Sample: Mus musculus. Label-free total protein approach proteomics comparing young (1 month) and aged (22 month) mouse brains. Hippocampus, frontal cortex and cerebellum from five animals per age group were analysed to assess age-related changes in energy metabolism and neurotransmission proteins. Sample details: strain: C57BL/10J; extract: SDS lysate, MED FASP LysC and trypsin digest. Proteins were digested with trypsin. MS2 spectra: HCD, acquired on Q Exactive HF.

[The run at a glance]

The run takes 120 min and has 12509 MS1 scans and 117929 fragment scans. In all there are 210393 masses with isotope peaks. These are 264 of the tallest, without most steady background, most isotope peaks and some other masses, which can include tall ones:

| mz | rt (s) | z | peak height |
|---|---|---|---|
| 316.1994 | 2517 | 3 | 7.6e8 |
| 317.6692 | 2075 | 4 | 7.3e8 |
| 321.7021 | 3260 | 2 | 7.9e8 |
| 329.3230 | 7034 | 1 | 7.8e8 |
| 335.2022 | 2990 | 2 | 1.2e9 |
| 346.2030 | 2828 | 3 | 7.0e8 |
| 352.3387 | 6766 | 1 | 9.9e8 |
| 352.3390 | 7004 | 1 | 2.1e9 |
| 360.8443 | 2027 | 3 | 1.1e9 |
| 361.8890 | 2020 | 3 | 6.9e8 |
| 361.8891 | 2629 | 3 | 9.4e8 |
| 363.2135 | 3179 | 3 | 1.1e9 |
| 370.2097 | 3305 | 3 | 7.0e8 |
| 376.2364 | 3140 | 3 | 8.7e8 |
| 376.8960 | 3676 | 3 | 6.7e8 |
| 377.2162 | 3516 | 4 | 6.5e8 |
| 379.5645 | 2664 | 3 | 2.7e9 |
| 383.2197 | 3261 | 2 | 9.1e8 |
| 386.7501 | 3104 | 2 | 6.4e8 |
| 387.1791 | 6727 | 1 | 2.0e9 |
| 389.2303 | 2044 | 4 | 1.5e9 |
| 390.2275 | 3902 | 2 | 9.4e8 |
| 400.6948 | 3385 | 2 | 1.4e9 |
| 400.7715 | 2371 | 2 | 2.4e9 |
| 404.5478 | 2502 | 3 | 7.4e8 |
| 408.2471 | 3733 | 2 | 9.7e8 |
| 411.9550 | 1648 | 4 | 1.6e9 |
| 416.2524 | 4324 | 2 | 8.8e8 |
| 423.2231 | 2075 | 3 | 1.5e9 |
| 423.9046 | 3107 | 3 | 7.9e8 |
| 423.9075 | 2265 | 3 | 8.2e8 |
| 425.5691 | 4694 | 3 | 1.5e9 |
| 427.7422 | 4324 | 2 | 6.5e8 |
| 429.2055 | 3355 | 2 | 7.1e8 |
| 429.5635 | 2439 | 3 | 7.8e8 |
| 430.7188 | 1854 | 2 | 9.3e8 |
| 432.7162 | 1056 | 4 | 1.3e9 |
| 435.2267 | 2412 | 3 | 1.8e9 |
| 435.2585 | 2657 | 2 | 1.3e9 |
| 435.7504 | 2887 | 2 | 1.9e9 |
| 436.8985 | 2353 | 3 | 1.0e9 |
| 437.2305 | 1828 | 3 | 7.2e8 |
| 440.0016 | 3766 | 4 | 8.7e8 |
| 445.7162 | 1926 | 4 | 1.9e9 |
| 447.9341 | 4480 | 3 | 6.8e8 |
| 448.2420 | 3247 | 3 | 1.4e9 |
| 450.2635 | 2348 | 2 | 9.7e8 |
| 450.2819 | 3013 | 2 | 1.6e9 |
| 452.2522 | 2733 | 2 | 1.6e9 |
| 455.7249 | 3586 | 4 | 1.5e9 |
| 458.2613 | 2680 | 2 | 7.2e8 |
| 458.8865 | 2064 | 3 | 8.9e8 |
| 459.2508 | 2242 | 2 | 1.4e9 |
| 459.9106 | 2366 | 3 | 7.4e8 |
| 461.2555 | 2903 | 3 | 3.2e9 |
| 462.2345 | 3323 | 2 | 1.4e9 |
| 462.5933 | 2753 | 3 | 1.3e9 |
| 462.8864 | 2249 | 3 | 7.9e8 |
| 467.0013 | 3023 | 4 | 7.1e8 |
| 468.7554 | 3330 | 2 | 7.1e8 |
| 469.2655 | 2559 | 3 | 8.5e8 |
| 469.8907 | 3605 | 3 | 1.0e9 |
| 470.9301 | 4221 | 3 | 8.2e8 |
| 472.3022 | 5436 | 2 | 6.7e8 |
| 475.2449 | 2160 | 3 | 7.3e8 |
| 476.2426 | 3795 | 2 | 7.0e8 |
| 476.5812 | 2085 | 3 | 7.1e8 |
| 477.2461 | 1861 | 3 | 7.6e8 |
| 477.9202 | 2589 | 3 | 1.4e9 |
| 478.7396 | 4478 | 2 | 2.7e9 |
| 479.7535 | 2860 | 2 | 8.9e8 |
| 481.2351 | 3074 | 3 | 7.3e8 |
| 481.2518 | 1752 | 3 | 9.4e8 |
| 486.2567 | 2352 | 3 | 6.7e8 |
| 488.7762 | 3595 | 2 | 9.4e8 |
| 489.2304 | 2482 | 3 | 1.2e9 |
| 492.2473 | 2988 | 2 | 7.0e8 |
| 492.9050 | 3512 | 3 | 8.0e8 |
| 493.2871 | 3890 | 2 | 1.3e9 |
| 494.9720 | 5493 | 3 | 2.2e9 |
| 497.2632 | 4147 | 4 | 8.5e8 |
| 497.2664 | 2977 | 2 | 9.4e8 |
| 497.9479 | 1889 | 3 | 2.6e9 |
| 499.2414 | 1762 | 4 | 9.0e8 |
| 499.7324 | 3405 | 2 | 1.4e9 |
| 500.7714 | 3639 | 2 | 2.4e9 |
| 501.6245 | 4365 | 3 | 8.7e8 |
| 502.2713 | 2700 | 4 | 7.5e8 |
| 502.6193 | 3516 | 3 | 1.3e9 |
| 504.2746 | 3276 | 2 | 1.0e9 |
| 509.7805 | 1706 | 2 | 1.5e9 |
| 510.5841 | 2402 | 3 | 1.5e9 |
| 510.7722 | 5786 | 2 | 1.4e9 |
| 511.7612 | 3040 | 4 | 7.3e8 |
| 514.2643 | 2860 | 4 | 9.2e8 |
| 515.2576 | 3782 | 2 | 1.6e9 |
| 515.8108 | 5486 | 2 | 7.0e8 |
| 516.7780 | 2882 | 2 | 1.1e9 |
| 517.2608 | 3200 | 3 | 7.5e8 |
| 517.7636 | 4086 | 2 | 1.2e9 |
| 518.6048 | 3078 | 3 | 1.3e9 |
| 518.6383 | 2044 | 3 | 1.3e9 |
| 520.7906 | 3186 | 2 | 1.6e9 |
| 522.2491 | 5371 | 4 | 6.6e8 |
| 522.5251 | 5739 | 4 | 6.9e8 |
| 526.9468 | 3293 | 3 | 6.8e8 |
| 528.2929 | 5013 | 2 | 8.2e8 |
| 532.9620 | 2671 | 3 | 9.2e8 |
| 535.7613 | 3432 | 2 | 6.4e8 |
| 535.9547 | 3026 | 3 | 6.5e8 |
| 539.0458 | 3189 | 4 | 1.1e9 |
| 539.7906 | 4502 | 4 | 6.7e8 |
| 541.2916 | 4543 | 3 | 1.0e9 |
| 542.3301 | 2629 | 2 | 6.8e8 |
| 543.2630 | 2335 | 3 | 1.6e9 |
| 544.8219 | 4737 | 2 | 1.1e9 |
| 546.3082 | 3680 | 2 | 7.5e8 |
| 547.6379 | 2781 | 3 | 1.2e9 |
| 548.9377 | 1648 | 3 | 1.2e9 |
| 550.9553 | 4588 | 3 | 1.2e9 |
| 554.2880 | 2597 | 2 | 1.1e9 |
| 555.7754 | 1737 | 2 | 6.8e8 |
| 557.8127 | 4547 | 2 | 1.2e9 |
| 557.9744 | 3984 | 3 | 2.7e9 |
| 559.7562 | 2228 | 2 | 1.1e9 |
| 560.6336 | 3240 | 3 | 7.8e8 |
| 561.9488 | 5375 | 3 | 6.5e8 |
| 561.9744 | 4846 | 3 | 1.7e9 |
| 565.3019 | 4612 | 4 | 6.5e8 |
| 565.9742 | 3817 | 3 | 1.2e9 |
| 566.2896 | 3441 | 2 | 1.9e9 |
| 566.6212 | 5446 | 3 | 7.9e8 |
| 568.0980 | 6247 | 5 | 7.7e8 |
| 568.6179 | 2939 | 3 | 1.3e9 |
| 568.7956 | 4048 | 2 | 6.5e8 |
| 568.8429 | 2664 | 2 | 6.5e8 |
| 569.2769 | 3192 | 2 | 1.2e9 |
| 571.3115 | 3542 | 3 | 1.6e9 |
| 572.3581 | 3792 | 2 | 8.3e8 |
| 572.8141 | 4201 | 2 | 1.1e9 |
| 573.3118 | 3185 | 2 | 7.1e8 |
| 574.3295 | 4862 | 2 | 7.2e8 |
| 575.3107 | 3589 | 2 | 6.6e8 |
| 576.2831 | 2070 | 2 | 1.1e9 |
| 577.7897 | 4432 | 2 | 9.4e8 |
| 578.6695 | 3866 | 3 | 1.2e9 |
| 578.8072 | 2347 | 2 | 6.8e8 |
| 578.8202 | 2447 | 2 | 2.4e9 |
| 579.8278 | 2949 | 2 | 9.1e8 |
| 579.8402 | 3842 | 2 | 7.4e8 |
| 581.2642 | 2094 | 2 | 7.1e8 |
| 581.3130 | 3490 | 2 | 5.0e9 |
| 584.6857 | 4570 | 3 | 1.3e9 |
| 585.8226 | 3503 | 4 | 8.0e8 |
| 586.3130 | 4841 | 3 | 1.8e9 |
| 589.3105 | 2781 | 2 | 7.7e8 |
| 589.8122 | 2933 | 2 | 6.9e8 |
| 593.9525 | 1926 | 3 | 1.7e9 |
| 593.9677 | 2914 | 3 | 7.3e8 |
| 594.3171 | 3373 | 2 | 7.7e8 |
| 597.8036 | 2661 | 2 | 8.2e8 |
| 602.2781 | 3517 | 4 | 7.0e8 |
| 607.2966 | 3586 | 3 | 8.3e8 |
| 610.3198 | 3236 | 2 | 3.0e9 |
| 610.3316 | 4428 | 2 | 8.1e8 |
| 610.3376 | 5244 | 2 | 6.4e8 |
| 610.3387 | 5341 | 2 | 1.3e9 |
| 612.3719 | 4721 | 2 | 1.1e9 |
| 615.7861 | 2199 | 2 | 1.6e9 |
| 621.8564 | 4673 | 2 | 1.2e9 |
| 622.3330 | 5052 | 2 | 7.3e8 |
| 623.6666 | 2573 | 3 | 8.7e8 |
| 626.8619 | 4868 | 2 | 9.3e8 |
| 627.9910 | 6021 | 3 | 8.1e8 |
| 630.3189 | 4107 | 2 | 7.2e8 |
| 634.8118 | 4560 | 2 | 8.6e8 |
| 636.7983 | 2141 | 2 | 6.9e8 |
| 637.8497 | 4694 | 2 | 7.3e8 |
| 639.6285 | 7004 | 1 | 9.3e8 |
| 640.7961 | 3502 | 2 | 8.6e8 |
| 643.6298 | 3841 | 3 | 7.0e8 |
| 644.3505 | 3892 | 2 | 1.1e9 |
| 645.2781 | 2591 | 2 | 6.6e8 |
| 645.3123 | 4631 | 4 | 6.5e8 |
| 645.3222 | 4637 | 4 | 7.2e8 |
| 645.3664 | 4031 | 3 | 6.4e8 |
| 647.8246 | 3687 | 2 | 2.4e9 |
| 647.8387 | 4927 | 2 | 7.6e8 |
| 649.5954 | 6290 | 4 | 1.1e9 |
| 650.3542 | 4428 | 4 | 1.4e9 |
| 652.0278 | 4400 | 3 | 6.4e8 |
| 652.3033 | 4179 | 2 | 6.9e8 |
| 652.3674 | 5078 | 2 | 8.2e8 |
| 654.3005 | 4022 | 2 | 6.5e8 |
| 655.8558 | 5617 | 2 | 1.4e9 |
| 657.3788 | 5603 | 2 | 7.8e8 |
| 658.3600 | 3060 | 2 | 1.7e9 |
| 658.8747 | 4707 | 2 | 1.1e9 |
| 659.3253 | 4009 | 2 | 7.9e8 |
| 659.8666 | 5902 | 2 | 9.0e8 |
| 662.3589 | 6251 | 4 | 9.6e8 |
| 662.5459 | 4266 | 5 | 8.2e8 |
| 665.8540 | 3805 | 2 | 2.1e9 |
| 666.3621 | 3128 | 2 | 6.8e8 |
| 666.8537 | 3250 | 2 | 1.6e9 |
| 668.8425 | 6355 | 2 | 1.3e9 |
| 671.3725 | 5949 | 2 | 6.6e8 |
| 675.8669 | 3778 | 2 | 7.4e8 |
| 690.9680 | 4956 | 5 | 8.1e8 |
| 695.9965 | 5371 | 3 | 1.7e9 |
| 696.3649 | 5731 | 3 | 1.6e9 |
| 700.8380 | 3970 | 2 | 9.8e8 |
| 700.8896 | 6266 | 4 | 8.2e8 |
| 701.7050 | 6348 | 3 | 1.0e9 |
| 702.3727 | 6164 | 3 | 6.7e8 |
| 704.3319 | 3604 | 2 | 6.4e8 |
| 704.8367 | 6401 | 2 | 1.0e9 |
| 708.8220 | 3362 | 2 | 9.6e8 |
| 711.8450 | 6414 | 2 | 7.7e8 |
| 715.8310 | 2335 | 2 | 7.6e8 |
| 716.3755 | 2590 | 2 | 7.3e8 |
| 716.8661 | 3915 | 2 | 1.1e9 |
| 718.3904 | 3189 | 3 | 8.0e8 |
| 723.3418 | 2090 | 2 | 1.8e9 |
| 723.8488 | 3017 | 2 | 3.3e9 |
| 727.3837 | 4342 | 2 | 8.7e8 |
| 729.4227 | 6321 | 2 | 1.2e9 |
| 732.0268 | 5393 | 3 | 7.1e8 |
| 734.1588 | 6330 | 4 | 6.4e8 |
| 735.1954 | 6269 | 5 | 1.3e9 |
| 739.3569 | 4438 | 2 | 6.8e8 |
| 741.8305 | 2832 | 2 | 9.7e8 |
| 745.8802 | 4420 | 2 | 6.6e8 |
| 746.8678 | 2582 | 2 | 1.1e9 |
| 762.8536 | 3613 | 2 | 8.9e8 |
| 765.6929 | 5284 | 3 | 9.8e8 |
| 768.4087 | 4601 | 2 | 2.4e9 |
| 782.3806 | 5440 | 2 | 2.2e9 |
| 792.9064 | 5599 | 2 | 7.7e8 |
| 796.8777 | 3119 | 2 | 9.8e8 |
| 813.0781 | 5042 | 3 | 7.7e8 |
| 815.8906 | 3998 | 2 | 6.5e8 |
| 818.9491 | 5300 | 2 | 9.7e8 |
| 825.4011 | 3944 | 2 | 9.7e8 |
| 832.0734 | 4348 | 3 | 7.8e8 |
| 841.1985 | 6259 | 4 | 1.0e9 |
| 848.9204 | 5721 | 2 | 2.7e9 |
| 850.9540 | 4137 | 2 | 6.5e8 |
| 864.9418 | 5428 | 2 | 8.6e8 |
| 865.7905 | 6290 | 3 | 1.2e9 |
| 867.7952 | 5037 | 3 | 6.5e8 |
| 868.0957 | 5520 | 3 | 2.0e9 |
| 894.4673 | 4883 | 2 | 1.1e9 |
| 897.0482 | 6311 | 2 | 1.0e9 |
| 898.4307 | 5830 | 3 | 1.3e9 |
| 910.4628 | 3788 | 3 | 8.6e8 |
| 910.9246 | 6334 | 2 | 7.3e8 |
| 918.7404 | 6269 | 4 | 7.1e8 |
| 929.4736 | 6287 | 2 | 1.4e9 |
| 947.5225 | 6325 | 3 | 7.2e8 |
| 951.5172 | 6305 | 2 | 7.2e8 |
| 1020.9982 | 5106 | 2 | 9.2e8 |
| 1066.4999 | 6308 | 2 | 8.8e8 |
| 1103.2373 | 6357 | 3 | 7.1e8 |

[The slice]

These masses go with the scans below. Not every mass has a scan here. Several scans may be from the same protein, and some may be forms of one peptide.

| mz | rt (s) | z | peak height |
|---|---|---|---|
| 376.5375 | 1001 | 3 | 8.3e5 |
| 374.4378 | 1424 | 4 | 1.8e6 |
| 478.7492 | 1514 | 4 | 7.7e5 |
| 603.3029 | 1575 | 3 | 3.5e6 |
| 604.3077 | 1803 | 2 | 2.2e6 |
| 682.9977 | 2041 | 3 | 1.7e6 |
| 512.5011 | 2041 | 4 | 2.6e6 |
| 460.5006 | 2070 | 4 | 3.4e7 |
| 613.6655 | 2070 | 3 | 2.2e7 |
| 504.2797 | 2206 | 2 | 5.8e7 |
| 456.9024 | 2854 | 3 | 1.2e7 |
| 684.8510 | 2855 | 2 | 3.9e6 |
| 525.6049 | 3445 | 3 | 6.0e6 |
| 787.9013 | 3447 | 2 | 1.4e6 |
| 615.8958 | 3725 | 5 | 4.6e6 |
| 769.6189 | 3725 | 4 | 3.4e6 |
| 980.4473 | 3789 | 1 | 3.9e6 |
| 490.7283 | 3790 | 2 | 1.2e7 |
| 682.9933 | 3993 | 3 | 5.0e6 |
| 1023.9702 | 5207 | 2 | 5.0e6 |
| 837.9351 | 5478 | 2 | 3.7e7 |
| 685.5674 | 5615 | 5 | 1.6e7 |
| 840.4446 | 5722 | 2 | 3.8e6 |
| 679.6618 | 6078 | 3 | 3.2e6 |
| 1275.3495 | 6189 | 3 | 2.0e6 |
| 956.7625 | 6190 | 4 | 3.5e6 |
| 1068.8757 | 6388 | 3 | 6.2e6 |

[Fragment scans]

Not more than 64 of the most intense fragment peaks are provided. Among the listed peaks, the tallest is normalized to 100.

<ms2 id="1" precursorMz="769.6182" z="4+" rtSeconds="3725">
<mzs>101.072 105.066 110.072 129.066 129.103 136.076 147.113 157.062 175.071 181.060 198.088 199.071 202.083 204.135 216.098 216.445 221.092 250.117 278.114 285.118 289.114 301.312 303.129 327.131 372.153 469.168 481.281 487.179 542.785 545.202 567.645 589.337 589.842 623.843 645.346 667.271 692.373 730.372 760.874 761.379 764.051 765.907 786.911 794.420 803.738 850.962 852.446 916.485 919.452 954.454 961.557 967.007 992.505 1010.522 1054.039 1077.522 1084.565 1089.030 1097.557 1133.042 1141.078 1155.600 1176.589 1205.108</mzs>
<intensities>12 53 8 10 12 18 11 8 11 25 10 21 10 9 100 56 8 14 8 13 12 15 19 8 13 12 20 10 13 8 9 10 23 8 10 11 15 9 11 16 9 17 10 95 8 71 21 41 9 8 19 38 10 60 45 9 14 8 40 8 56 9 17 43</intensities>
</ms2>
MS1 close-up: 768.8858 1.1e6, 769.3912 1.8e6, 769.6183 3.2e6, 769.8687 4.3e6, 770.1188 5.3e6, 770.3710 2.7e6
Peak identities:
- 147.113: y1
- 961.557: y8
- 481.281: y8^2+
- 623.843: y11^2+
- 692.373: y12^2+
- 765.907: y13^2+
- 794.420: y14^2+
- 850.962: y15^2+
- 567.645: y15^3+
- 916.485: y16^2+
- 967.007: y17^2+
- 1010.522: y18^2+
- 1054.039: y19^2+
- 1097.557: y20^2+
- 1141.078: y21^2+
- 1176.589: y22^2+
- 1205.108: y23^2+
- 803.738: y23^3+
- 216.098: b2
- 303.129: b3
- 667.271: b6
- 129.103: y1-18
- 1089.030: y20-17^2+
- 198.088: b2-18
- 199.071: b2-17
- 285.118: b3-18
- 372.153: b4-18
- 487.179: b5-17
- 129.066: GA internal
- 157.062: SS-18 internal
- 175.071: SS internal
- 202.083: SN internal
- 221.092: YG internal
- 250.117: NY-28 internal
- 278.114: NY internal
- 289.114: SSN internal
- 101.072: immonium Q
- 110.072: immonium H
- 136.076: immonium Y
Proposed peptides:
1) SQSSNYGASSSSTMIGFHVADSLRRSNTK 99%
From: Dual specificity calcium/calmodulin-dependent 3',5'-cyclic nucleotide phosphodiesterase 1A (Pde1a, Q61481)

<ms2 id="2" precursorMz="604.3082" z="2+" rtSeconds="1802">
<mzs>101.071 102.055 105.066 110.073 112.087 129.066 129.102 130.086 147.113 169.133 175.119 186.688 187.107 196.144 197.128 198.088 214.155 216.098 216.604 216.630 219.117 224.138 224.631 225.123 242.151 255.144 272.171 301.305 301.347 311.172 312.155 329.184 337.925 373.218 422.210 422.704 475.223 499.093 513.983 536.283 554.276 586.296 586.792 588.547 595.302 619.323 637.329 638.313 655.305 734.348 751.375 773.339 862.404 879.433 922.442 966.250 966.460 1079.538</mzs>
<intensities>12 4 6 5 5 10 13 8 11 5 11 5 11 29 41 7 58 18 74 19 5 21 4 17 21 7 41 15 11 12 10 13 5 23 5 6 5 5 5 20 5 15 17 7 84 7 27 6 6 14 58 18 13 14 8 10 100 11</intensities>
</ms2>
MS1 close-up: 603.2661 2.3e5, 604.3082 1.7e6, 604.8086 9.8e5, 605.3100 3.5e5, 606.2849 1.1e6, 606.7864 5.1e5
Peak identities:
- 175.119: y1
- 272.171: y2
- 373.218: y3
- 536.283: y4
- 637.329: y5
- 751.375: y6
- 879.433: y7
- 966.460: y8
- 1079.538: y9
- 242.151: b2
- 329.184: b3
- 255.144: y2-17
- 619.323: y5-18
- 734.348: y6-17
- 862.404: y7-17
- 475.223: y8-17^2+
- 224.138: b2-18
- 225.123: b2-17
- 311.172: b3-18
- 312.155: b3-17
- 655.305: b6-17
- 101.071: a1
- 214.155: a2
- 595.302: precursor-18^2+
- 198.088: SQ-18 internal
- 216.098: SQ internal
- 112.087: immonium R-17
Proposed peptides:
1) QLSQNTYTPR 99%
From: Transferrin receptor protein 1 (Tfrc, Q62351)

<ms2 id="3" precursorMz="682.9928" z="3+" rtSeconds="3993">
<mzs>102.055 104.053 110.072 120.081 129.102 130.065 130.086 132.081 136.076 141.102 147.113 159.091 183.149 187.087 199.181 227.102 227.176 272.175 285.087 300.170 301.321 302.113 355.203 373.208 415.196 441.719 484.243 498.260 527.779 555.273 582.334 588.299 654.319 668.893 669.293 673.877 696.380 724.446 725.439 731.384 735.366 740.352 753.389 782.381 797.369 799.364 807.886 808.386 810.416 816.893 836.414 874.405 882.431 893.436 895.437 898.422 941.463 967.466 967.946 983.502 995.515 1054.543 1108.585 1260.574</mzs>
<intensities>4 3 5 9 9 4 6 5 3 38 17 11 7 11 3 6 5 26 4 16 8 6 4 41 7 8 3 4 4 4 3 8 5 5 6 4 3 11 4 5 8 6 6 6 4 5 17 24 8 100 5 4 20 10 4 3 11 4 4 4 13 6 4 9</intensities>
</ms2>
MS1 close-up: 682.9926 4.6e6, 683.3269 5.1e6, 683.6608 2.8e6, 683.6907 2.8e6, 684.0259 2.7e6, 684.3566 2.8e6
Peak identities:
- 147.113: y1
- 373.208: y3
- 588.299: y5
- 735.366: y6
- 836.414: y7
- 893.436: y8
- 816.893: y15^2+
- 874.405: y16^2+
- 300.170: b2
- 415.196: b3
- 129.102: y1-18
- 130.086: y1-17
- 484.243: y4-17
- 1260.574: y12-18
- 807.886: y15-18^2+
- 808.386: y15-17^2+
- 272.175: a2
- 227.102: PE internal
- 302.113: WD internal
- 555.273: PRTPC internal
- 102.055: immonium E
- 120.081: immonium F
- 159.091: immonium W
Proposed peptides:
1) LWDPRTPCNAGTFSQPEK 99%
From: Mitotic checkpoint protein BUB3 (Bub3, Q9WVA3)

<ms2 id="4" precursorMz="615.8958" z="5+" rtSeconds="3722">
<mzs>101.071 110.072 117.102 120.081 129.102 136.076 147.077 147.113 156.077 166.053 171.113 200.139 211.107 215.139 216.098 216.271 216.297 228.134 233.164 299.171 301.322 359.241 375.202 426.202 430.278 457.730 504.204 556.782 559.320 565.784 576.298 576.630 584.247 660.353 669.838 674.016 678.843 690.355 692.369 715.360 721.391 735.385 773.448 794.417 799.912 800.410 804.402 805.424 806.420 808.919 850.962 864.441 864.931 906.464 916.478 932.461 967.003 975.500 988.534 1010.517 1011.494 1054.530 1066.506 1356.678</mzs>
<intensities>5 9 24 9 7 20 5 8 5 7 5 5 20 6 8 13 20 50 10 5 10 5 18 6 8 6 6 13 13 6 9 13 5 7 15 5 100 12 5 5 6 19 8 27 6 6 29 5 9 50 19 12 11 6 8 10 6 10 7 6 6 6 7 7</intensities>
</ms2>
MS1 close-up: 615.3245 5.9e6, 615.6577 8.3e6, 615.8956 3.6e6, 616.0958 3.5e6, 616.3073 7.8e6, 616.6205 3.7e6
Same neutral mass as scan 1, in a different charge state and at about the same time. Shared peaks include scan 1's b2, y1, y12^2+, y14^2+, y15^2+, y16^2+, y17^2+ and y18^2+.
Peak identities:
- 147.113: y1
- 692.369: y12^2+
- 794.417: y14^2+
- 850.962: y15^2+
- 916.478: y16^2+
- 967.003: y17^2+
- 1010.517: y18^2+
- 674.016: y18^3+
- 216.098: b2
- 504.204: b5
- 129.102: y1-18
- 101.071: immonium Q
- 110.072: immonium H
- 120.081: immonium F
- 136.076: immonium Y
Proposed peptides:
1) SQSSNYGASSSSTMIGFHVADSLRRSNTK 90%
From: Dual specificity calcium/calmodulin-dependent 3',5'-cyclic nucleotide phosphodiesterase 1A (Pde1a, Q61481)
Apparently also in the isolation window: VQFIPFHSDLGYRHK, charge 3, m/z 615.32; its peaks: b2 228.134, b3 375.202, y5 660.353, y8 975.500, y11 1356.678

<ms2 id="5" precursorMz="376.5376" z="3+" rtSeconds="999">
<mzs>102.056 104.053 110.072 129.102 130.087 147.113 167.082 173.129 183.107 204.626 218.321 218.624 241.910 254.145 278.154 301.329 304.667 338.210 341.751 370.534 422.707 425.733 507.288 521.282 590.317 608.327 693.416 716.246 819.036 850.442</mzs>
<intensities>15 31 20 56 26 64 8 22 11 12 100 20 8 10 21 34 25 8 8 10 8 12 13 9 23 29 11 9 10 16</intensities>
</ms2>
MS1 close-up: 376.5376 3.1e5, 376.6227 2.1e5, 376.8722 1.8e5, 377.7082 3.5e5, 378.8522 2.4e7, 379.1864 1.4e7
Peak identities:
- 147.113: y1
- 278.154: y2
- 183.107: b3^2+
- 218.624: b4^2+
- 507.288: b5
- 254.145: b5^2+
- 608.327: b6
- 304.667: b6^2+
- 850.442: b8
- 425.733: b8^2+
- 129.102: y1-18
- 130.087: y1-17
- 590.317: b6-18
- 370.534: precursor-18^3+
- 102.056: immonium E
- 104.053: immonium M
- 110.072: immonium H
Proposed peptides:
1) HRAAATIEMK 99%
From: Peptidylprolyl isomerase domain and WD repeat-containing protein 1 (Ppwd1, Q8CEC6)

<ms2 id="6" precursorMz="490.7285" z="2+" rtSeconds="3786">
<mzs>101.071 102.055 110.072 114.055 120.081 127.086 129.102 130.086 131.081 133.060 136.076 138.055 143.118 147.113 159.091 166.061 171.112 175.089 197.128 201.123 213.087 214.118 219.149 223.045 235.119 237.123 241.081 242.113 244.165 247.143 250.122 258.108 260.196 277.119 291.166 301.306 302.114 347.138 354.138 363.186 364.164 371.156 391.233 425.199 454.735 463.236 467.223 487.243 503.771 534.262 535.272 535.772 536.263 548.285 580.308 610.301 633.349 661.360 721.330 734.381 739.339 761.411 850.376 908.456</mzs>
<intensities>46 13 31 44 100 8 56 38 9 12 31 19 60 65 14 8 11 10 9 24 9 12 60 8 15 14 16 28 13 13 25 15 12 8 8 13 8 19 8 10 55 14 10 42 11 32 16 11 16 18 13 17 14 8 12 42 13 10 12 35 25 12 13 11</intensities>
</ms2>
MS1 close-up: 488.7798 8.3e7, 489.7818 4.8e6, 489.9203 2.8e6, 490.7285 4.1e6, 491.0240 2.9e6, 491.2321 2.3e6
Peak identities:
- 147.113: y1
- 250.122: y2
- 364.164: y3
- 463.236: y4
- 610.301: y5
- 739.339: y6
- 114.055: b1
- 242.113: b2
- 371.156: b3
- 129.102: y1-18
- 130.086: y1-17
- 347.138: y3-17
- 721.330: y6-18
- 850.376: y7-17
- 425.199: y7-18^2+
- 214.118: a2
- 219.149: FV-28 internal
- 247.143: FV internal
- 258.108: QE internal
- 277.119: EF internal
- 101.071: immonium Q
- 102.055: immonium E
- 120.081: immonium F
Proposed peptides:
1) [+42.0106]-AQEFVNCK 99%
From: Glutaredoxin-1 (Glrx, Q9QUH0)

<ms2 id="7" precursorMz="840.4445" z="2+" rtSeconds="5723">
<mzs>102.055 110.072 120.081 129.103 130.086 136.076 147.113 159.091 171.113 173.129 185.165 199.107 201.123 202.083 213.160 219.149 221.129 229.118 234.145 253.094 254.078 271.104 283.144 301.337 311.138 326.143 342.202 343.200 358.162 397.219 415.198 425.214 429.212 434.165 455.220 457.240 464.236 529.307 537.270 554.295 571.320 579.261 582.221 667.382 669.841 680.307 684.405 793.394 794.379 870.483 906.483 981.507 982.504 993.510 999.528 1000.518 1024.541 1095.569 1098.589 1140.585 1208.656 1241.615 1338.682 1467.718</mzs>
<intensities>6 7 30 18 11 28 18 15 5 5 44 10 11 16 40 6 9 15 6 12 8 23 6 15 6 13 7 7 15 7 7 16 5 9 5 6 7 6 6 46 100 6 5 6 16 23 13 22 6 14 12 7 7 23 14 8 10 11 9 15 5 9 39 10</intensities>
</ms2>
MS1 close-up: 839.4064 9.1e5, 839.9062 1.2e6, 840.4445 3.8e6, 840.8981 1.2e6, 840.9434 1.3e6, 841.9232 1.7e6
Peak identities:
- 147.113: y1
- 464.236: y4
- 579.261: y5
- 680.307: y6
- 793.394: y7
- 906.483: y8
- 993.510: y9
- 1140.585: y10
- 1241.615: y11
- 1338.682: y12
- 669.841: y12^2+
- 1467.718: y13
- 213.160: b2
- 342.202: b3
- 129.103: y1-18
- 130.086: y1-17
- 185.165: a2
- 102.055: immonium E
- 120.081: immonium F
Proposed peptides:
1) IVEPTFSLLTDSTEK 99%
From: Dual specificity calcium/calmodulin-dependent 3',5'-cyclic nucleotide phosphodiesterase 1A (Pde1a, Q61481)

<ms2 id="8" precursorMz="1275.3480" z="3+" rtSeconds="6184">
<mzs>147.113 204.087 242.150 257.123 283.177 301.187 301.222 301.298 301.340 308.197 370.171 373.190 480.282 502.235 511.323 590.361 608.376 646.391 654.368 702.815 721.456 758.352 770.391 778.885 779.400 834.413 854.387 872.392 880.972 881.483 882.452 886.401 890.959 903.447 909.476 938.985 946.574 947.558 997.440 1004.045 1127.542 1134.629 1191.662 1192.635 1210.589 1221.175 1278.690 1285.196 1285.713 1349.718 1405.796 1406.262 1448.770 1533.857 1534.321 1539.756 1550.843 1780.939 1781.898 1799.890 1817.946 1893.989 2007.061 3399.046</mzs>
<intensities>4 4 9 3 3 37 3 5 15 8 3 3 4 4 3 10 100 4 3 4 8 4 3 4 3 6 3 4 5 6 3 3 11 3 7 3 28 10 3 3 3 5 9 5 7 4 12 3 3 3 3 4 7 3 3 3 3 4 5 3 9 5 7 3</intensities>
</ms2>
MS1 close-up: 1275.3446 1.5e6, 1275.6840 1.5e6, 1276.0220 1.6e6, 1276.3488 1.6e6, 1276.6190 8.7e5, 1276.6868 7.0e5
Peak identities:
- 147.113: y1
- 301.187: y3
- 511.323: y5
- 608.376: y6
- 721.456: y7
- 946.574: y10
- 1134.629: y12
- 1191.662: y13
- 1278.690: y14
- 1448.770: y16
- 880.972: y19^2+
- 1817.946: y20
- 909.476: y20^2+
- 1221.175: y25^2+
- 1285.196: y26^2+
- 1405.796: y28^2+
- 1533.857: y30^2+
- 242.150: b2
- 373.190: b3
- 502.235: b4
- 758.352: b6
- 886.401: b7
- 1127.542: b9
- 1539.756: b12
- 770.391: b12^2+
- 834.413: b13^2+
- 1780.939: b14
- 890.959: b14^2+
- 1893.989: b15
- 2007.061: b16
- 1004.045: b16^2+
- 283.177: y3-18
- 997.440: b8-17
- 882.452: b14-17^2+
- 938.985: b15-17^2+
- 257.123: QQ internal
- 308.197: LPP internal
- 370.171: GPNT internal
Proposed peptides:
1) LQMEQQQQLQQRQILLGPNTGLSGGMPGALPPLPGK 99%
From: Mitochondrial import receptor subunit TOM22 homolog (Tomm22, Q9CPQ3)

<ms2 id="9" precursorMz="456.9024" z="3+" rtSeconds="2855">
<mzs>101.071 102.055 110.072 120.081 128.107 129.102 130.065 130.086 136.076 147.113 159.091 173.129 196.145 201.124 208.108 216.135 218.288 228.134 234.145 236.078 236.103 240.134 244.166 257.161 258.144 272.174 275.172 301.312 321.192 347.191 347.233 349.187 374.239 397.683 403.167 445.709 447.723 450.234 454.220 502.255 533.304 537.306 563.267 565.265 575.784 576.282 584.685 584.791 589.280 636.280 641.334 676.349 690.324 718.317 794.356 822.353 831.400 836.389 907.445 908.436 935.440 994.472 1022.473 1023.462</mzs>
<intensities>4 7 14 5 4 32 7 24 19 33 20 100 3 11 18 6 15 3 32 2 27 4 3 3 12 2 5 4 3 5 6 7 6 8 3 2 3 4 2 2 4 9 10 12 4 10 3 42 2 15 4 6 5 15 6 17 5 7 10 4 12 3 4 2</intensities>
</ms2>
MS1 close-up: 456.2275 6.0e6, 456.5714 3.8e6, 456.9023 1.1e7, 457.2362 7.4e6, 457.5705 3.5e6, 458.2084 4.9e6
Peak identities:
- 147.113: y1
- 234.145: y2
- 533.304: y4
- 584.791: y9^2+
- 641.334: y10^2+
- 201.124: b2
- 836.389: b7
- 1022.473: b8
- 129.102: y1-18
- 130.086: y1-17
- 216.135: y2-18
- 831.400: y7-18
- 575.784: y9-18^2+
- 576.282: y9-17^2+
- 173.129: a2
- 994.472: a8
- 136.076: immonium Y
- 159.091: immonium W
Proposed peptides:
1) SLYRDSNWISK 99%
From: Transferrin receptor protein 1 (Tfrc, Q62351)

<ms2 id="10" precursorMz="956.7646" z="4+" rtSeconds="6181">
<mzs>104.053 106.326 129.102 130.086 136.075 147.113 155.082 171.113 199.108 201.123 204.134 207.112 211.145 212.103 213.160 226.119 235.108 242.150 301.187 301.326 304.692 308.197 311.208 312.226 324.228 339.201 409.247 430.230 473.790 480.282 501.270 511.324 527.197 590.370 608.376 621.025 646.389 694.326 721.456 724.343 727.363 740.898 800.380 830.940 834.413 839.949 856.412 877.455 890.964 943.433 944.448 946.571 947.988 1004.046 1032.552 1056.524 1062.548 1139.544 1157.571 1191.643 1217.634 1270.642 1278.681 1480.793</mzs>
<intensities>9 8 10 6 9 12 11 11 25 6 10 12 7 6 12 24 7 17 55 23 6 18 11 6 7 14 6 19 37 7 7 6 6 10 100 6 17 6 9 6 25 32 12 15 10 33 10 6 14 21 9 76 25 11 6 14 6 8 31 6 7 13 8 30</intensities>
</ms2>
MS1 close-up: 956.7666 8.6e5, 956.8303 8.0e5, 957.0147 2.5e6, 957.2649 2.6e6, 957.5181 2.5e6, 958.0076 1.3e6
The same neutral mass as scan 8, in a different charge state and at about the same time. Shared peaks include scan 8's y1, y3, y5, y6, y7, y10, y13 and y14.
Peak identities:
- 147.113: y1
- 204.134: y2
- 301.187: y3
- 511.324: y5
- 608.376: y6
- 304.692: y6^2+
- 721.456: y7
- 946.571: y10
- 473.790: y10^2+
- 1191.643: y13
- 1278.681: y14
- 242.150: b2
- 834.413: b13^2+
- 890.964: b14^2+
- 1004.046: b16^2+
- 1032.552: b17^2+
- 129.102: y1-18
- 130.086: y1-17
- 226.119: PGA internal
- 308.197: LPP internal
- 339.201: PGAL internal
- 104.053: immonium M
Proposed peptides:
1) LQMEQQQQLQQRQILLGPNTGLSGGMPGALPPLPGK 90%
From: Mitochondrial import receptor subunit TOM22 homolog (Tomm22, Q9CPQ3)

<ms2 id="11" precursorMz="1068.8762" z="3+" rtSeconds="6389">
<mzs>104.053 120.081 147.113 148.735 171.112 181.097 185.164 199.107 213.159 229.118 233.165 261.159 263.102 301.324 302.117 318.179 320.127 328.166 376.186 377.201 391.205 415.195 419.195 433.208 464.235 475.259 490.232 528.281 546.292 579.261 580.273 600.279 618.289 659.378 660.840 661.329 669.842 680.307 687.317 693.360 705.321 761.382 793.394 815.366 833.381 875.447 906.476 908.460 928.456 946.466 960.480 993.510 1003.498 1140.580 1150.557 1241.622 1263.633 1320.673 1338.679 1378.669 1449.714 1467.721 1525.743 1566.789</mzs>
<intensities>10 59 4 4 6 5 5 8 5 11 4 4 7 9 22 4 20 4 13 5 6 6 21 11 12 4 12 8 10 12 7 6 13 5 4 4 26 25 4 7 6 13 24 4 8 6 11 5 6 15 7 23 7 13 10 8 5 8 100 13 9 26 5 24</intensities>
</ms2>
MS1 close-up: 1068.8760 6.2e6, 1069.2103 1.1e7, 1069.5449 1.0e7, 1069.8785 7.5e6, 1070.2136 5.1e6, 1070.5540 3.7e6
Relative to scan 7, this peptide measures about 1524.73 Da heavier. Shared peaks include scan 7's y7, y8, y9, y10, y11, y12, y12^2+ and y13.
Peak identities:
- 147.113: y1
- 377.201: y3
- 464.235: y4
- 579.261: y5
- 680.307: y6
- 793.394: y7
- 906.476: y8
- 993.510: y9
- 1140.580: y10
- 1241.622: y11
- 1338.679: y12
- 669.842: y12^2+
- 1467.721: y13
- 1566.789: y14
- 320.127: b3
- 419.195: b4
- 490.232: b5
- 618.289: b6
- 705.321: b7
- 833.381: b8
- 946.466: b9
- 1150.557: b11
- 1263.633: b12
- 1378.669: b13
- 1525.743: b14
- 1320.673: y12-18
- 660.840: y12-18^2+
- 661.329: y12-17^2+
- 1449.714: y13-18
- 302.117: b3-18
- 600.279: b6-18
- 687.317: b7-18
- 815.366: b8-18
- 928.456: b9-18
- 171.112: VA internal
- 181.097: PT-18 internal
- 185.164: IV-28 internal
- 199.107: PT internal
- 213.159: IV internal
- 229.118: ID internal
- 233.165: FI-28 internal
- 261.159: FI internal
- 263.102: DF internal
- 318.179: IGF internal
- 376.186: FID internal
- 415.195: AQSQ internal
- 433.208: GFID internal
- 546.292: PTFSL internal
- 659.378: PTFSLL internal
- 104.053: immonium M
- 120.081: immonium F
Proposed peptides:
1) STMVAQSQIGFIDFIVEPTFSLLTDSTEK 99%
From: Dual specificity calcium/calmodulin-dependent 3',5'-cyclic nucleotide phosphodiesterase 1A (Pde1a, Q61481)

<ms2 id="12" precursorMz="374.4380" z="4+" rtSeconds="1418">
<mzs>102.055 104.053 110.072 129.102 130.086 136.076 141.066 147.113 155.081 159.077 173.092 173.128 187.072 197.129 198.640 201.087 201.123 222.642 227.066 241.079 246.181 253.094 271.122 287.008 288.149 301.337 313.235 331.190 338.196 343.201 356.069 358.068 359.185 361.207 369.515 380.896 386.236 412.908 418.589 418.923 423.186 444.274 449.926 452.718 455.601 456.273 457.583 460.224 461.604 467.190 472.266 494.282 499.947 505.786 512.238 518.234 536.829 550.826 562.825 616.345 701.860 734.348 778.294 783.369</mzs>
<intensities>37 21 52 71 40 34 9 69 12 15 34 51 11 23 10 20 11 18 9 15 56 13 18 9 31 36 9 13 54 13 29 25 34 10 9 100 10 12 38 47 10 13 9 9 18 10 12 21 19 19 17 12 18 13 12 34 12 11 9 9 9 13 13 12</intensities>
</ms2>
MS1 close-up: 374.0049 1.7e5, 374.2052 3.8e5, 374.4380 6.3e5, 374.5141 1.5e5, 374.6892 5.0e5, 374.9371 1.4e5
Peak identities:
- 147.113: y1
- 246.181: y2
- 361.207: y3
- 512.238: y9^2+
- 288.149: b2
- 359.185: b3
- 472.266: b4
- 783.369: b7
- 518.234: b9^2+
- 129.102: y1-18
- 130.086: y1-17
- 343.201: y3-18
- 271.122: b2-17
- 331.190: a3
- 444.274: a4
- 467.190: HDVD internal
- 104.053: immonium M
- 110.072: immonium H
Proposed peptides:
1) MRALACHHDVDVK 99%
From: Armadillo repeat-containing protein 10 (Armc10, Q9D0L7)

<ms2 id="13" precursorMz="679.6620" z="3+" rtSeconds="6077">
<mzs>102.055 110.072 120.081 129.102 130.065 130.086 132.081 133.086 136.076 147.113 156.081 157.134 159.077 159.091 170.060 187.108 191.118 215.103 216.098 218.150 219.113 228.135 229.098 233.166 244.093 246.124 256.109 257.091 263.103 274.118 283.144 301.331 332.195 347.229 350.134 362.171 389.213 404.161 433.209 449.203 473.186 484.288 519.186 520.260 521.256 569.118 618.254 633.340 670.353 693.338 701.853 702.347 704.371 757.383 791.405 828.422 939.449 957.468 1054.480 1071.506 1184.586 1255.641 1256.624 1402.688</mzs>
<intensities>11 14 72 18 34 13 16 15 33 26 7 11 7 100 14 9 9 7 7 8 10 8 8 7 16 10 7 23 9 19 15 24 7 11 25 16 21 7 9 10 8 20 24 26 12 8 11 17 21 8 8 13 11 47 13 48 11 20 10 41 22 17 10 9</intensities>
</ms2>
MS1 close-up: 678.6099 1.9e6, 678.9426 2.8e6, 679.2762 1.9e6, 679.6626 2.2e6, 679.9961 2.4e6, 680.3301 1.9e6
Peak identities:
- 147.113: y1
- 347.229: y3
- 484.288: y4
- 670.353: y6
- 757.383: y7
- 828.422: y8
- 957.468: y9
- 1071.506: y10
- 1184.586: y11
- 1402.688: y13
- 701.853: y13^2+
- 274.118: b2
- 129.102: y1-18
- 130.086: y1-17
- 939.449: y9-18
- 1054.480: y10-17
- 693.338: y13-17^2+
- 256.109: b2-18
- 246.124: a2
- 159.077: AS internal
- 187.108: DV-28 internal
- 191.118: FA-28 internal
- 215.103: DV internal
- 216.098: ASG internal
- 219.113: FA internal
- 228.135: LN internal
- 244.093: NE internal
- 263.103: FD internal
- 332.195: FAL internal
- 350.134: SFD internal
- 362.171: FDV internal
- 433.209: DVFA internal
- 449.203: SFDV internal
- 102.055: immonium E
- 110.072: immonium H
- 120.081: immonium F
- 159.091: immonium W
Proposed peptides:
1) WSFDVFALNEASGEHSLK 99%
From: Dual specificity calcium/calmodulin-dependent 3',5'-cyclic nucleotide phosphodiesterase 1A (Pde1a, Q61481)

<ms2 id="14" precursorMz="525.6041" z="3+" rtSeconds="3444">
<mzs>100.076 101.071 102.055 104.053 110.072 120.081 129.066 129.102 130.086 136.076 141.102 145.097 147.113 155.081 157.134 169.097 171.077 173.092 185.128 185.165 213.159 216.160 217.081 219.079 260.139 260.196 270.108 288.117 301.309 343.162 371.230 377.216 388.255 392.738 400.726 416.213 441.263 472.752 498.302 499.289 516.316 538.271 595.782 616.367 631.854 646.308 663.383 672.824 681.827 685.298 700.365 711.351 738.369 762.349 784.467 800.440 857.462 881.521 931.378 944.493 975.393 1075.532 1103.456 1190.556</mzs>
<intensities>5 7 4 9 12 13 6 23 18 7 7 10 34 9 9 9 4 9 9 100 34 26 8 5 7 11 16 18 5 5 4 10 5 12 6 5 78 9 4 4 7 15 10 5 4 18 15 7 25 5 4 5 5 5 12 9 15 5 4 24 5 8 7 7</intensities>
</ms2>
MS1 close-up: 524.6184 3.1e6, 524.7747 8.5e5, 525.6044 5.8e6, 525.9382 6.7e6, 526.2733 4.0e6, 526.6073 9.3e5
Peak identities:
- 147.113: y1
- 260.196: y2
- 388.255: y3
- 516.316: y4
- 663.383: y5
- 800.440: y6
- 400.726: y6^2+
- 857.462: y7
- 944.493: y8
- 472.752: y8^2+
- 1075.532: y9
- 538.271: y9^2+
- 1190.556: y10
- 595.782: y10^2+
- 646.308: y11^2+
- 681.827: y12^2+
- 738.369: y13^2+
- 213.159: b2
- 129.102: y1-18
- 130.086: y1-17
- 371.230: y3-17
- 498.302: y4-18
- 499.289: y4-17
- 672.824: y12-18^2+
- 185.165: a2
- 145.097: AT-28 internal
- 155.081: AT-18 internal
- 157.134: LA-28 internal
- 173.092: AT internal
- 185.128: LA internal
- 217.081: TD internal
- 219.079: MS internal
- 270.108: ATD-18 internal
- 288.117: ATD internal
- 101.071: immonium Q
- 104.053: immonium M
- 110.072: immonium H
- 120.081: immonium F
Proposed peptides:
1) VLATDMSGHFQQIK 99%
From: Dual specificity calcium/calmodulin-dependent 3',5'-cyclic nucleotide phosphodiesterase 1A (Pde1a, Q61481)

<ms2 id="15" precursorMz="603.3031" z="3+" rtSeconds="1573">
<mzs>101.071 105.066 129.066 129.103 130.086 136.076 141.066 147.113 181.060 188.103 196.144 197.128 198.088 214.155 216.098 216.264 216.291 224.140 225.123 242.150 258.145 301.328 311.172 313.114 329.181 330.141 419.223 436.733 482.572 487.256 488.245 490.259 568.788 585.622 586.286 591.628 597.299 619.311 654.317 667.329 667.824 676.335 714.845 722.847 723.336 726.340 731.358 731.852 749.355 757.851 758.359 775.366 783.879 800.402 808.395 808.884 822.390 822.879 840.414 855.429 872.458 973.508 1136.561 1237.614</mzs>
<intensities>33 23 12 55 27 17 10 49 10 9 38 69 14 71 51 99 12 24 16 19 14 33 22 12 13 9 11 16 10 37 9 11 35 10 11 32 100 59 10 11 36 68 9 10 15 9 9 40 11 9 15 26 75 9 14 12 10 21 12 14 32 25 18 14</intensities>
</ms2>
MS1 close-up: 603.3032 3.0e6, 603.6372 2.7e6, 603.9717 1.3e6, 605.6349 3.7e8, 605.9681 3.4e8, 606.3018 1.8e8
Relative to scan 2, this peptide measures about 600.29 Da heavier. The peaks in common include scan 2's b2 and b3. Shifted by that mass: scan 2's y2 to 872.458 (y8 here), y3 to 973.508 (y9 here), y4 to 1136.561 (y10 here), y5 to 1237.614 (y11 here).
Peak identities:
- 147.113: y1
- 419.223: y4
- 490.259: y5
- 619.311: y6
- 872.458: y8
- 436.733: y8^2+
- 973.508: y9
- 487.256: y9^2+
- 1136.561: y10
- 568.788: y10^2+
- 1237.614: y11
- 676.335: y12^2+
- 783.879: y14^2+
- 840.414: y15^2+
- 242.150: b2
- 329.181: b3
- 129.103: y1-18
- 130.086: y1-17
- 258.145: y2-17
- 855.429: y8-17
- 667.329: y12-18^2+
- 667.824: y12-17^2+
- 731.358: y13-18^2+
- 731.852: y13-17^2+
- 775.366: y14-17^2+
- 224.140: b2-18
- 225.123: b2-17
- 311.172: b3-18
- 654.317: b6-18
- 714.845: b13-18^2+
- 758.359: b14-18^2+
- 822.390: b15-18^2+
- 822.879: b15-17^2+
- 101.071: a1
- 214.155: a2
- 597.299: precursor-18^3+
- 129.066: AG internal
- 188.103: SQ-28 internal
- 198.088: SQ-18 internal
- 216.098: SQ internal
- 330.141: SQN internal
- 136.076: immonium Y
Proposed peptides:
1) QLSQNTYTPREAGSQK 99%
From: Transferrin receptor protein 1 (Tfrc, Q62351)

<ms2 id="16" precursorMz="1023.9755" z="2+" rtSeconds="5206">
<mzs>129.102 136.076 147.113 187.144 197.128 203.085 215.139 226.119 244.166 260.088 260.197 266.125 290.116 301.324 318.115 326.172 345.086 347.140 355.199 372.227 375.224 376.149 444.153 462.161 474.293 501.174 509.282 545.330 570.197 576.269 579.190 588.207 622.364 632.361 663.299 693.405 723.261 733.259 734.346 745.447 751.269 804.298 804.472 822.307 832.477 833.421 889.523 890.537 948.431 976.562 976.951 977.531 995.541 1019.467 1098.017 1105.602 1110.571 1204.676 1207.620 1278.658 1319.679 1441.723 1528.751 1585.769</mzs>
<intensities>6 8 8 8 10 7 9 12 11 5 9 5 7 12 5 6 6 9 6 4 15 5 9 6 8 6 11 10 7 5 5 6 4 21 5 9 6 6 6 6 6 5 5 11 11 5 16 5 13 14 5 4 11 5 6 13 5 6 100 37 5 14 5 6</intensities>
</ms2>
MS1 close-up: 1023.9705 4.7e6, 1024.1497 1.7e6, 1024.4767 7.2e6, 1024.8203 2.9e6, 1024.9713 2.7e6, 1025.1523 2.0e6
Peak identities:
- 147.113: y1
- 260.197: y2
- 375.224: y3
- 474.293: y4
- 545.330: y5
- 632.361: y6
- 745.447: y7
- 832.477: y8
- 995.541: y9
- 1110.571: y10
- 1207.620: y11
- 1278.658: y12
- 1441.723: y13
- 1528.751: y14
- 1585.769: y15
- 347.140: b4
- 462.161: b5
- 129.102: y1-18
- 977.531: y9-18
- 226.119: b3-18
- 444.153: b5-18
- 501.174: b6-18
- 588.207: b7-18
- 751.269: b8-18
- 822.307: b9-18
- 203.085: VC internal
- 260.088: DGS internal
- 290.116: SVC internal
- 376.149: PDY internal
- 576.269: PDYSL internal
- 663.299: PDYSLS internal
- 136.076: immonium Y
Proposed peptides:
1) GSVCDGSYAPDYSLSAVDLK 90%
From: Dual specificity calcium/calmodulin-dependent 3',5'-cyclic nucleotide phosphodiesterase 1A (Pde1a, Q61481)

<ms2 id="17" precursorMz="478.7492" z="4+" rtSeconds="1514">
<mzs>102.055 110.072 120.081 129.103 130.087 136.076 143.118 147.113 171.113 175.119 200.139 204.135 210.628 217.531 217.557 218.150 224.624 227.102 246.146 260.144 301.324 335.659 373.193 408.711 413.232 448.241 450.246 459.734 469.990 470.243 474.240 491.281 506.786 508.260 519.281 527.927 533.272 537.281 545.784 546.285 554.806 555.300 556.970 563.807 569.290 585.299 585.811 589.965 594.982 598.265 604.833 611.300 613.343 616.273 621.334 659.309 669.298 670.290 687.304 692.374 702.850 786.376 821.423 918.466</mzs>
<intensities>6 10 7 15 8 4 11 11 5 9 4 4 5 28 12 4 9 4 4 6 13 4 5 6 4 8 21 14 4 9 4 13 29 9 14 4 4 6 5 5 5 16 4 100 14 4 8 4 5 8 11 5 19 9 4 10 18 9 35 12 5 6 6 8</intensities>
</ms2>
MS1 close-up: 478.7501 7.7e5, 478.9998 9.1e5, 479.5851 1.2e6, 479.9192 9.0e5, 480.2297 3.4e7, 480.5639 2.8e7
Peak identities:
- 175.119: y1
- 413.232: y3
- 450.246: y8^2+
- 506.786: y9^2+
- 563.807: y10^2+
- 613.343: y11^2+
- 692.374: y13^2+
- 556.970: y15^3+
- 594.982: y16^3+
- 616.273: b5
- 687.304: b6
- 786.376: b7
- 546.285: b15^3+
- 554.806: y10-18^2+
- 555.300: y10-17^2+
- 604.833: y11-17^2+
- 598.265: b5-18
- 669.298: b6-18
- 670.290: b6-17
- 102.055: a1
- 659.309: a6
- 474.240: precursor-18^4+
- 143.118: AV-28 internal
- 171.113: AV internal
- 110.072: immonium H
Proposed peptides:
1) ENRESAVNLVRSGSHTR 99%
From: Protein phosphatase 1 regulatory subunit 12B (Ppp1r12b, Q8BG95)

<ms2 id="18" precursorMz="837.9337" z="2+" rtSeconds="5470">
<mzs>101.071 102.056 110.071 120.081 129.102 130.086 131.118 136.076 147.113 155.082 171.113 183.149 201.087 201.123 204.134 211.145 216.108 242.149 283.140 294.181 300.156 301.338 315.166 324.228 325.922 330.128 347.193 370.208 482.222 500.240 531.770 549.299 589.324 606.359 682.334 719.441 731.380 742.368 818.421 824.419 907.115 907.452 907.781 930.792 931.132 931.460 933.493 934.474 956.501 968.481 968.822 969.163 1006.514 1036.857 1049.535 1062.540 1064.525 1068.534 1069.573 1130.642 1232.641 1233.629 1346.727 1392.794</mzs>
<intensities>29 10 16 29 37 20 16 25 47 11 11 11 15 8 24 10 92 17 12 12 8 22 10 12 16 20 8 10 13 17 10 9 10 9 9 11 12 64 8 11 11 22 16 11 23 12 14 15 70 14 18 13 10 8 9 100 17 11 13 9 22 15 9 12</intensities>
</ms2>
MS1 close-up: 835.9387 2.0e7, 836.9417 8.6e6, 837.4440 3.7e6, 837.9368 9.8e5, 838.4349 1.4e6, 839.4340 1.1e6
Peak identities:
- 147.113: y1
- 731.380: y6
- 818.421: y7
- 1062.540: y9
- 531.770: y9^2+
- 1232.641: y11
- 201.087: b2
- 330.128: b3
- 500.240: b5
- 129.102: y1-18
- 130.086: y1-17
- 482.222: b5-18
- 102.056: a1
- 300.156: ELG internal
- 120.081: immonium F
Proposed peptides:
1) EAELGLPFSPLCDRK 99%
From: Dual specificity calcium/calmodulin-dependent 3',5'-cyclic nucleotide phosphodiesterase 1A (Pde1a, Q61481) (or a close relative)

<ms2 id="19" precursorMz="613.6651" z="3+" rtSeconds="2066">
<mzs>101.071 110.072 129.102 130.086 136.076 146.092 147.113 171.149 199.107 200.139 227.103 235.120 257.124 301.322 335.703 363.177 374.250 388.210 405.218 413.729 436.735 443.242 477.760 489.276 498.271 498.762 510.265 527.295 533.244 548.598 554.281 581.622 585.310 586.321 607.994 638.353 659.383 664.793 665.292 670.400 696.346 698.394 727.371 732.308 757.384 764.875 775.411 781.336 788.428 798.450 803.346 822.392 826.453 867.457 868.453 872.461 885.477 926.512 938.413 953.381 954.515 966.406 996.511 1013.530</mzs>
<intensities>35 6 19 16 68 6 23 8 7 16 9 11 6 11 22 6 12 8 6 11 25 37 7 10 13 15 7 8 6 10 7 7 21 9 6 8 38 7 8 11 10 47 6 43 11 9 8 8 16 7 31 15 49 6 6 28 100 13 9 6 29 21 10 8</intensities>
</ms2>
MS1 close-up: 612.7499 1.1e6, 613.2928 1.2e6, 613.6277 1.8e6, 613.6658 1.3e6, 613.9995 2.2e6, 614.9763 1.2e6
Peak identities:
- 147.113: y1
- 374.250: y3
- 489.276: y4
- 659.383: y6
- 788.428: y7
- 885.477: y8
- 443.242: y8^2+
- 1013.530: y9
- 498.271: b4
- 585.310: b5
- 698.394: b6
- 826.453: b7
- 413.729: b7^2+
- 954.515: b8
- 477.760: b8^2+
- 129.102: y1-18
- 130.086: y1-17
- 868.453: y8-17
- 996.511: y9-17
- 498.762: y9-17^2+
- 405.218: b7-17^2+
- 200.139: a2
- 670.400: a6
- 926.512: a8
- 607.994: precursor-17^3+
- 199.107: PE-28 internal
- 227.103: PE internal
- 257.124: QQ internal
- 101.071: immonium Q
Proposed peptides:
1) NIRNSLQQPEGIDRAK 99%
From: Dual specificity calcium/calmodulin-dependent 3',5'-cyclic nucleotide phosphodiesterase 1A (Pde1a, Q61481)

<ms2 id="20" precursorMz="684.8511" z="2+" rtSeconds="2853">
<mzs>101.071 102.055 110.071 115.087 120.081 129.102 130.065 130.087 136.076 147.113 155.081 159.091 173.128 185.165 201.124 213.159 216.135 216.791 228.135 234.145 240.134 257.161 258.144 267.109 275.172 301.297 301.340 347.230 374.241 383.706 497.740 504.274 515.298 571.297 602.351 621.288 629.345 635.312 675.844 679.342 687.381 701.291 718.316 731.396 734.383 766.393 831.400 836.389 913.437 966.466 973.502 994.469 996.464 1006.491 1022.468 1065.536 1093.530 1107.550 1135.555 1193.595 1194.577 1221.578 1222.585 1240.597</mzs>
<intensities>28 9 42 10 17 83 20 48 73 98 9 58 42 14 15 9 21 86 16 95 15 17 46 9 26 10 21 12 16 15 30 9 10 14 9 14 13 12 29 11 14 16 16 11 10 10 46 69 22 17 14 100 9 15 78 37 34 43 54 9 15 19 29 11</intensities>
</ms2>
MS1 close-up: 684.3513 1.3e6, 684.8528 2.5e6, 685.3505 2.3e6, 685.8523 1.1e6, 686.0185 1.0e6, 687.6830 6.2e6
Same neutral mass as scan 9, at another charge and at about the same time. Recurring here: scan 9's b2, b7, b8, y1 and y2.
Peak identities:
- 147.113: y1
- 234.145: y2
- 347.230: y3
- 734.383: y6
- 201.124: b2
- 635.312: b5
- 836.389: b7
- 1022.468: b8
- 1135.555: b9
- 1222.585: b10
- 129.102: y1-18
- 130.087: y1-17
- 216.135: y2-18
- 515.298: y4-18
- 629.345: y5-18
- 831.400: y7-18
- 173.128: a2
- 994.469: a8
- 675.844: precursor-18^2+
- 136.076: immonium Y
- 159.091: immonium W
Proposed peptides:
1) SLYRDSNWISK 99%
From: Transferrin receptor protein 1 (Tfrc, Q62351)

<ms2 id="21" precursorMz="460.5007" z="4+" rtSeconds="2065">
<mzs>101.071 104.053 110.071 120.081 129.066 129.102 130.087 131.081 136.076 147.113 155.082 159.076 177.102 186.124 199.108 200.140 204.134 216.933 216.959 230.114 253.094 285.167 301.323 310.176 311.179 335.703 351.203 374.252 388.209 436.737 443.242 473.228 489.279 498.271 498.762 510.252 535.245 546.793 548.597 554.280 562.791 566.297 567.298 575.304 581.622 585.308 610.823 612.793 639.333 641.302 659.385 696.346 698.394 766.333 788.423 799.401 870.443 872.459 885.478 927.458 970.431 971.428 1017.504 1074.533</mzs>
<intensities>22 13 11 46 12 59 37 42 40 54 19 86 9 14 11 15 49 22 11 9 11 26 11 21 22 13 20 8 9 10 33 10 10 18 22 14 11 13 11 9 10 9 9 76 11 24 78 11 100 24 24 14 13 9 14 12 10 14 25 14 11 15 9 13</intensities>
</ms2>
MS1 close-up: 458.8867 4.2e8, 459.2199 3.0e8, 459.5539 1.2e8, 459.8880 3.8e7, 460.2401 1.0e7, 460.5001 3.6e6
Same neutral mass as scan 19, at another charge and at about the same time. The peaks in common include that scan's b6, y1, y3, y4, y6, y7, y8 and y8^2+.
Peak identities:
- 147.113: y1
- 374.252: y3
- 489.279: y4
- 659.385: y6
- 788.423: y7
- 885.478: y8
- 443.242: y8^2+
- 498.271: b4
- 585.308: b5
- 698.394: b6
- 129.102: y1-18
- 130.087: y1-17
- 498.762: y9-17^2+
- 562.791: y10-17^2+
- 567.298: b5-18
- 200.140: a2
- 101.071: immonium Q
Proposed peptides:
1) NIRNSLQQPEGIDRAK 99%
From: Dual specificity calcium/calmodulin-dependent 3',5'-cyclic nucleotide phosphodiesterase 1A (Pde1a, Q61481)

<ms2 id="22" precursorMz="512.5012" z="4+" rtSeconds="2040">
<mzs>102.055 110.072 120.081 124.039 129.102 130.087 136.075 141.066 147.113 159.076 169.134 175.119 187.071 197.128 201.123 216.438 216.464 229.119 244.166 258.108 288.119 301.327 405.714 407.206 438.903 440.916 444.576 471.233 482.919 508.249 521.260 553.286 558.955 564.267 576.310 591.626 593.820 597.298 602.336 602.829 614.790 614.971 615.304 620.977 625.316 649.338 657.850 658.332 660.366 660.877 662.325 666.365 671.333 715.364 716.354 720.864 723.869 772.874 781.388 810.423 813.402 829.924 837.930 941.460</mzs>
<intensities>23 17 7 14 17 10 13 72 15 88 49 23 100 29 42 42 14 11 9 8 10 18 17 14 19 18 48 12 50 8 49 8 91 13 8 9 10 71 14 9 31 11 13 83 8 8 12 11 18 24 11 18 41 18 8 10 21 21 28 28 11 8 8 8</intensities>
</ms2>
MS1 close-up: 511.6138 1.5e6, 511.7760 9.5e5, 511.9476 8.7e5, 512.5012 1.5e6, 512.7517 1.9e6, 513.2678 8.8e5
Peak identities:
- 175.119: y1
- 602.336: y10^2+
- 666.365: y11^2+
- 444.576: y11^3+
- 723.869: y12^2+
- 482.919: y12^3+
- 781.388: y13^2+
- 521.260: y13^3+
- 837.930: y14^2+
- 558.955: y14^3+
- 597.298: y15^3+
- 620.977: y16^3+
- 187.071: b2
- 258.108: b3
- 593.820: y10-17^2+
- 657.850: y11-17^2+
- 715.364: y12-17^2+
- 772.874: y13-17^2+
- 159.076: a2
- 508.249: precursor-17^4+
- 201.123: LS internal
- 229.119: DL internal
- 102.055: immonium E
Proposed peptides:
1) GEADLDDQSSNRLSVRER 90%
From: Protein phosphatase 1 regulatory subunit 12B (Ppp1r12b, Q8BG95)

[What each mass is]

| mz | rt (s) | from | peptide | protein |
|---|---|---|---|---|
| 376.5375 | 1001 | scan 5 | HRAAATIEMK | Ppwd1 |
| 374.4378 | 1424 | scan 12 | MRALACHHDVDVK | Armc10 |
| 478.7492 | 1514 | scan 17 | ENRESAVNLVRSGSHTR | Ppp1r12b |
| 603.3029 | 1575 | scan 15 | QLSQNTYTPREAGSQK | Tfrc |
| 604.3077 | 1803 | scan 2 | QLSQNTYTPR | Tfrc |
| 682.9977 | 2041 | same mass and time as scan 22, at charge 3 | GEADLDDQSSNRLSVRER | Ppp1r12b |
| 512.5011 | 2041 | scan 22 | GEADLDDQSSNRLSVRER | Ppp1r12b |
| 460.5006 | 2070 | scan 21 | NIRNSLQQPEGIDRAK | Pde1a |
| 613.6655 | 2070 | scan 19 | NIRNSLQQPEGIDRAK | Pde1a |
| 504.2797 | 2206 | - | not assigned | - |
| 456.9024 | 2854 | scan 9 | SLYRDSNWISK | Tfrc |
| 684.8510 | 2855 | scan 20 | SLYRDSNWISK | Tfrc |
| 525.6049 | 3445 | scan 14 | VLATDMSGHFQQIK | Pde1a |
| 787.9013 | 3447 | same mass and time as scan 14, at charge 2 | VLATDMSGHFQQIK | Pde1a |
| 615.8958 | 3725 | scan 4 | SQSSNYGASSSSTMIGFHVADSLRRSNTK | Pde1a |
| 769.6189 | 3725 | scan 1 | SQSSNYGASSSSTMIGFHVADSLRRSNTK | Pde1a |
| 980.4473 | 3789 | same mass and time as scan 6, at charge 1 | [+42.0106]-AQEFVNCK | Glrx |
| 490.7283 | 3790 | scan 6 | [+42.0106]-AQEFVNCK | Glrx |
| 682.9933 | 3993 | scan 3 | LWDPRTPCNAGTFSQPEK | Bub3 |
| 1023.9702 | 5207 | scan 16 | GSVCDGSYAPDYSLSAVDLK | Pde1a |
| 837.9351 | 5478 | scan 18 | EAELGLPFSPLCDRK | Pde1a (or a close relative) |
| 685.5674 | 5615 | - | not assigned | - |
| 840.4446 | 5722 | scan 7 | IVEPTFSLLTDSTEK | Pde1a |
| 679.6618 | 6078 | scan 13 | WSFDVFALNEASGEHSLK | Pde1a |
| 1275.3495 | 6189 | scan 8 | LQMEQQQQLQQRQILLGPNTGLSGGMPGALPPLPGK | Tomm22 |
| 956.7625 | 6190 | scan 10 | LQMEQQQQLQQRQILLGPNTGLSGGMPGALPPLPGK | Tomm22 |
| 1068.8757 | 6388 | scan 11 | STMVAQSQIGFIDFIVEPTFSLLTDSTEK | Pde1a |

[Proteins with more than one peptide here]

- Scans 1, 4, 7, 11, 13, 14, 16, 18, 19 and 21: 8 peptides of Dual specificity calcium/calmodulin-dependent 3',5'-cyclic nucleotide phosphodiesterase 1A (Pde1a, Q61481). These scans cover residues 160-177, 327-356, 395-438 and 450-498 of its 545 residues. 1 of the peptides could also come from a close relative.
- Scans 2, 9, 15 and 20: 3 peptides of Transferrin receptor protein 1 (Tfrc, Q62351). These scans cover residues 148-163 and 524-534 of its 763 residues.
- Scans 17 and 22: 2 peptides of Protein phosphatase 1 regulatory subunit 12B (Ppp1r12b, Q8BG95). These scans cover residues 511-527 and 775-792 of its 976 residues.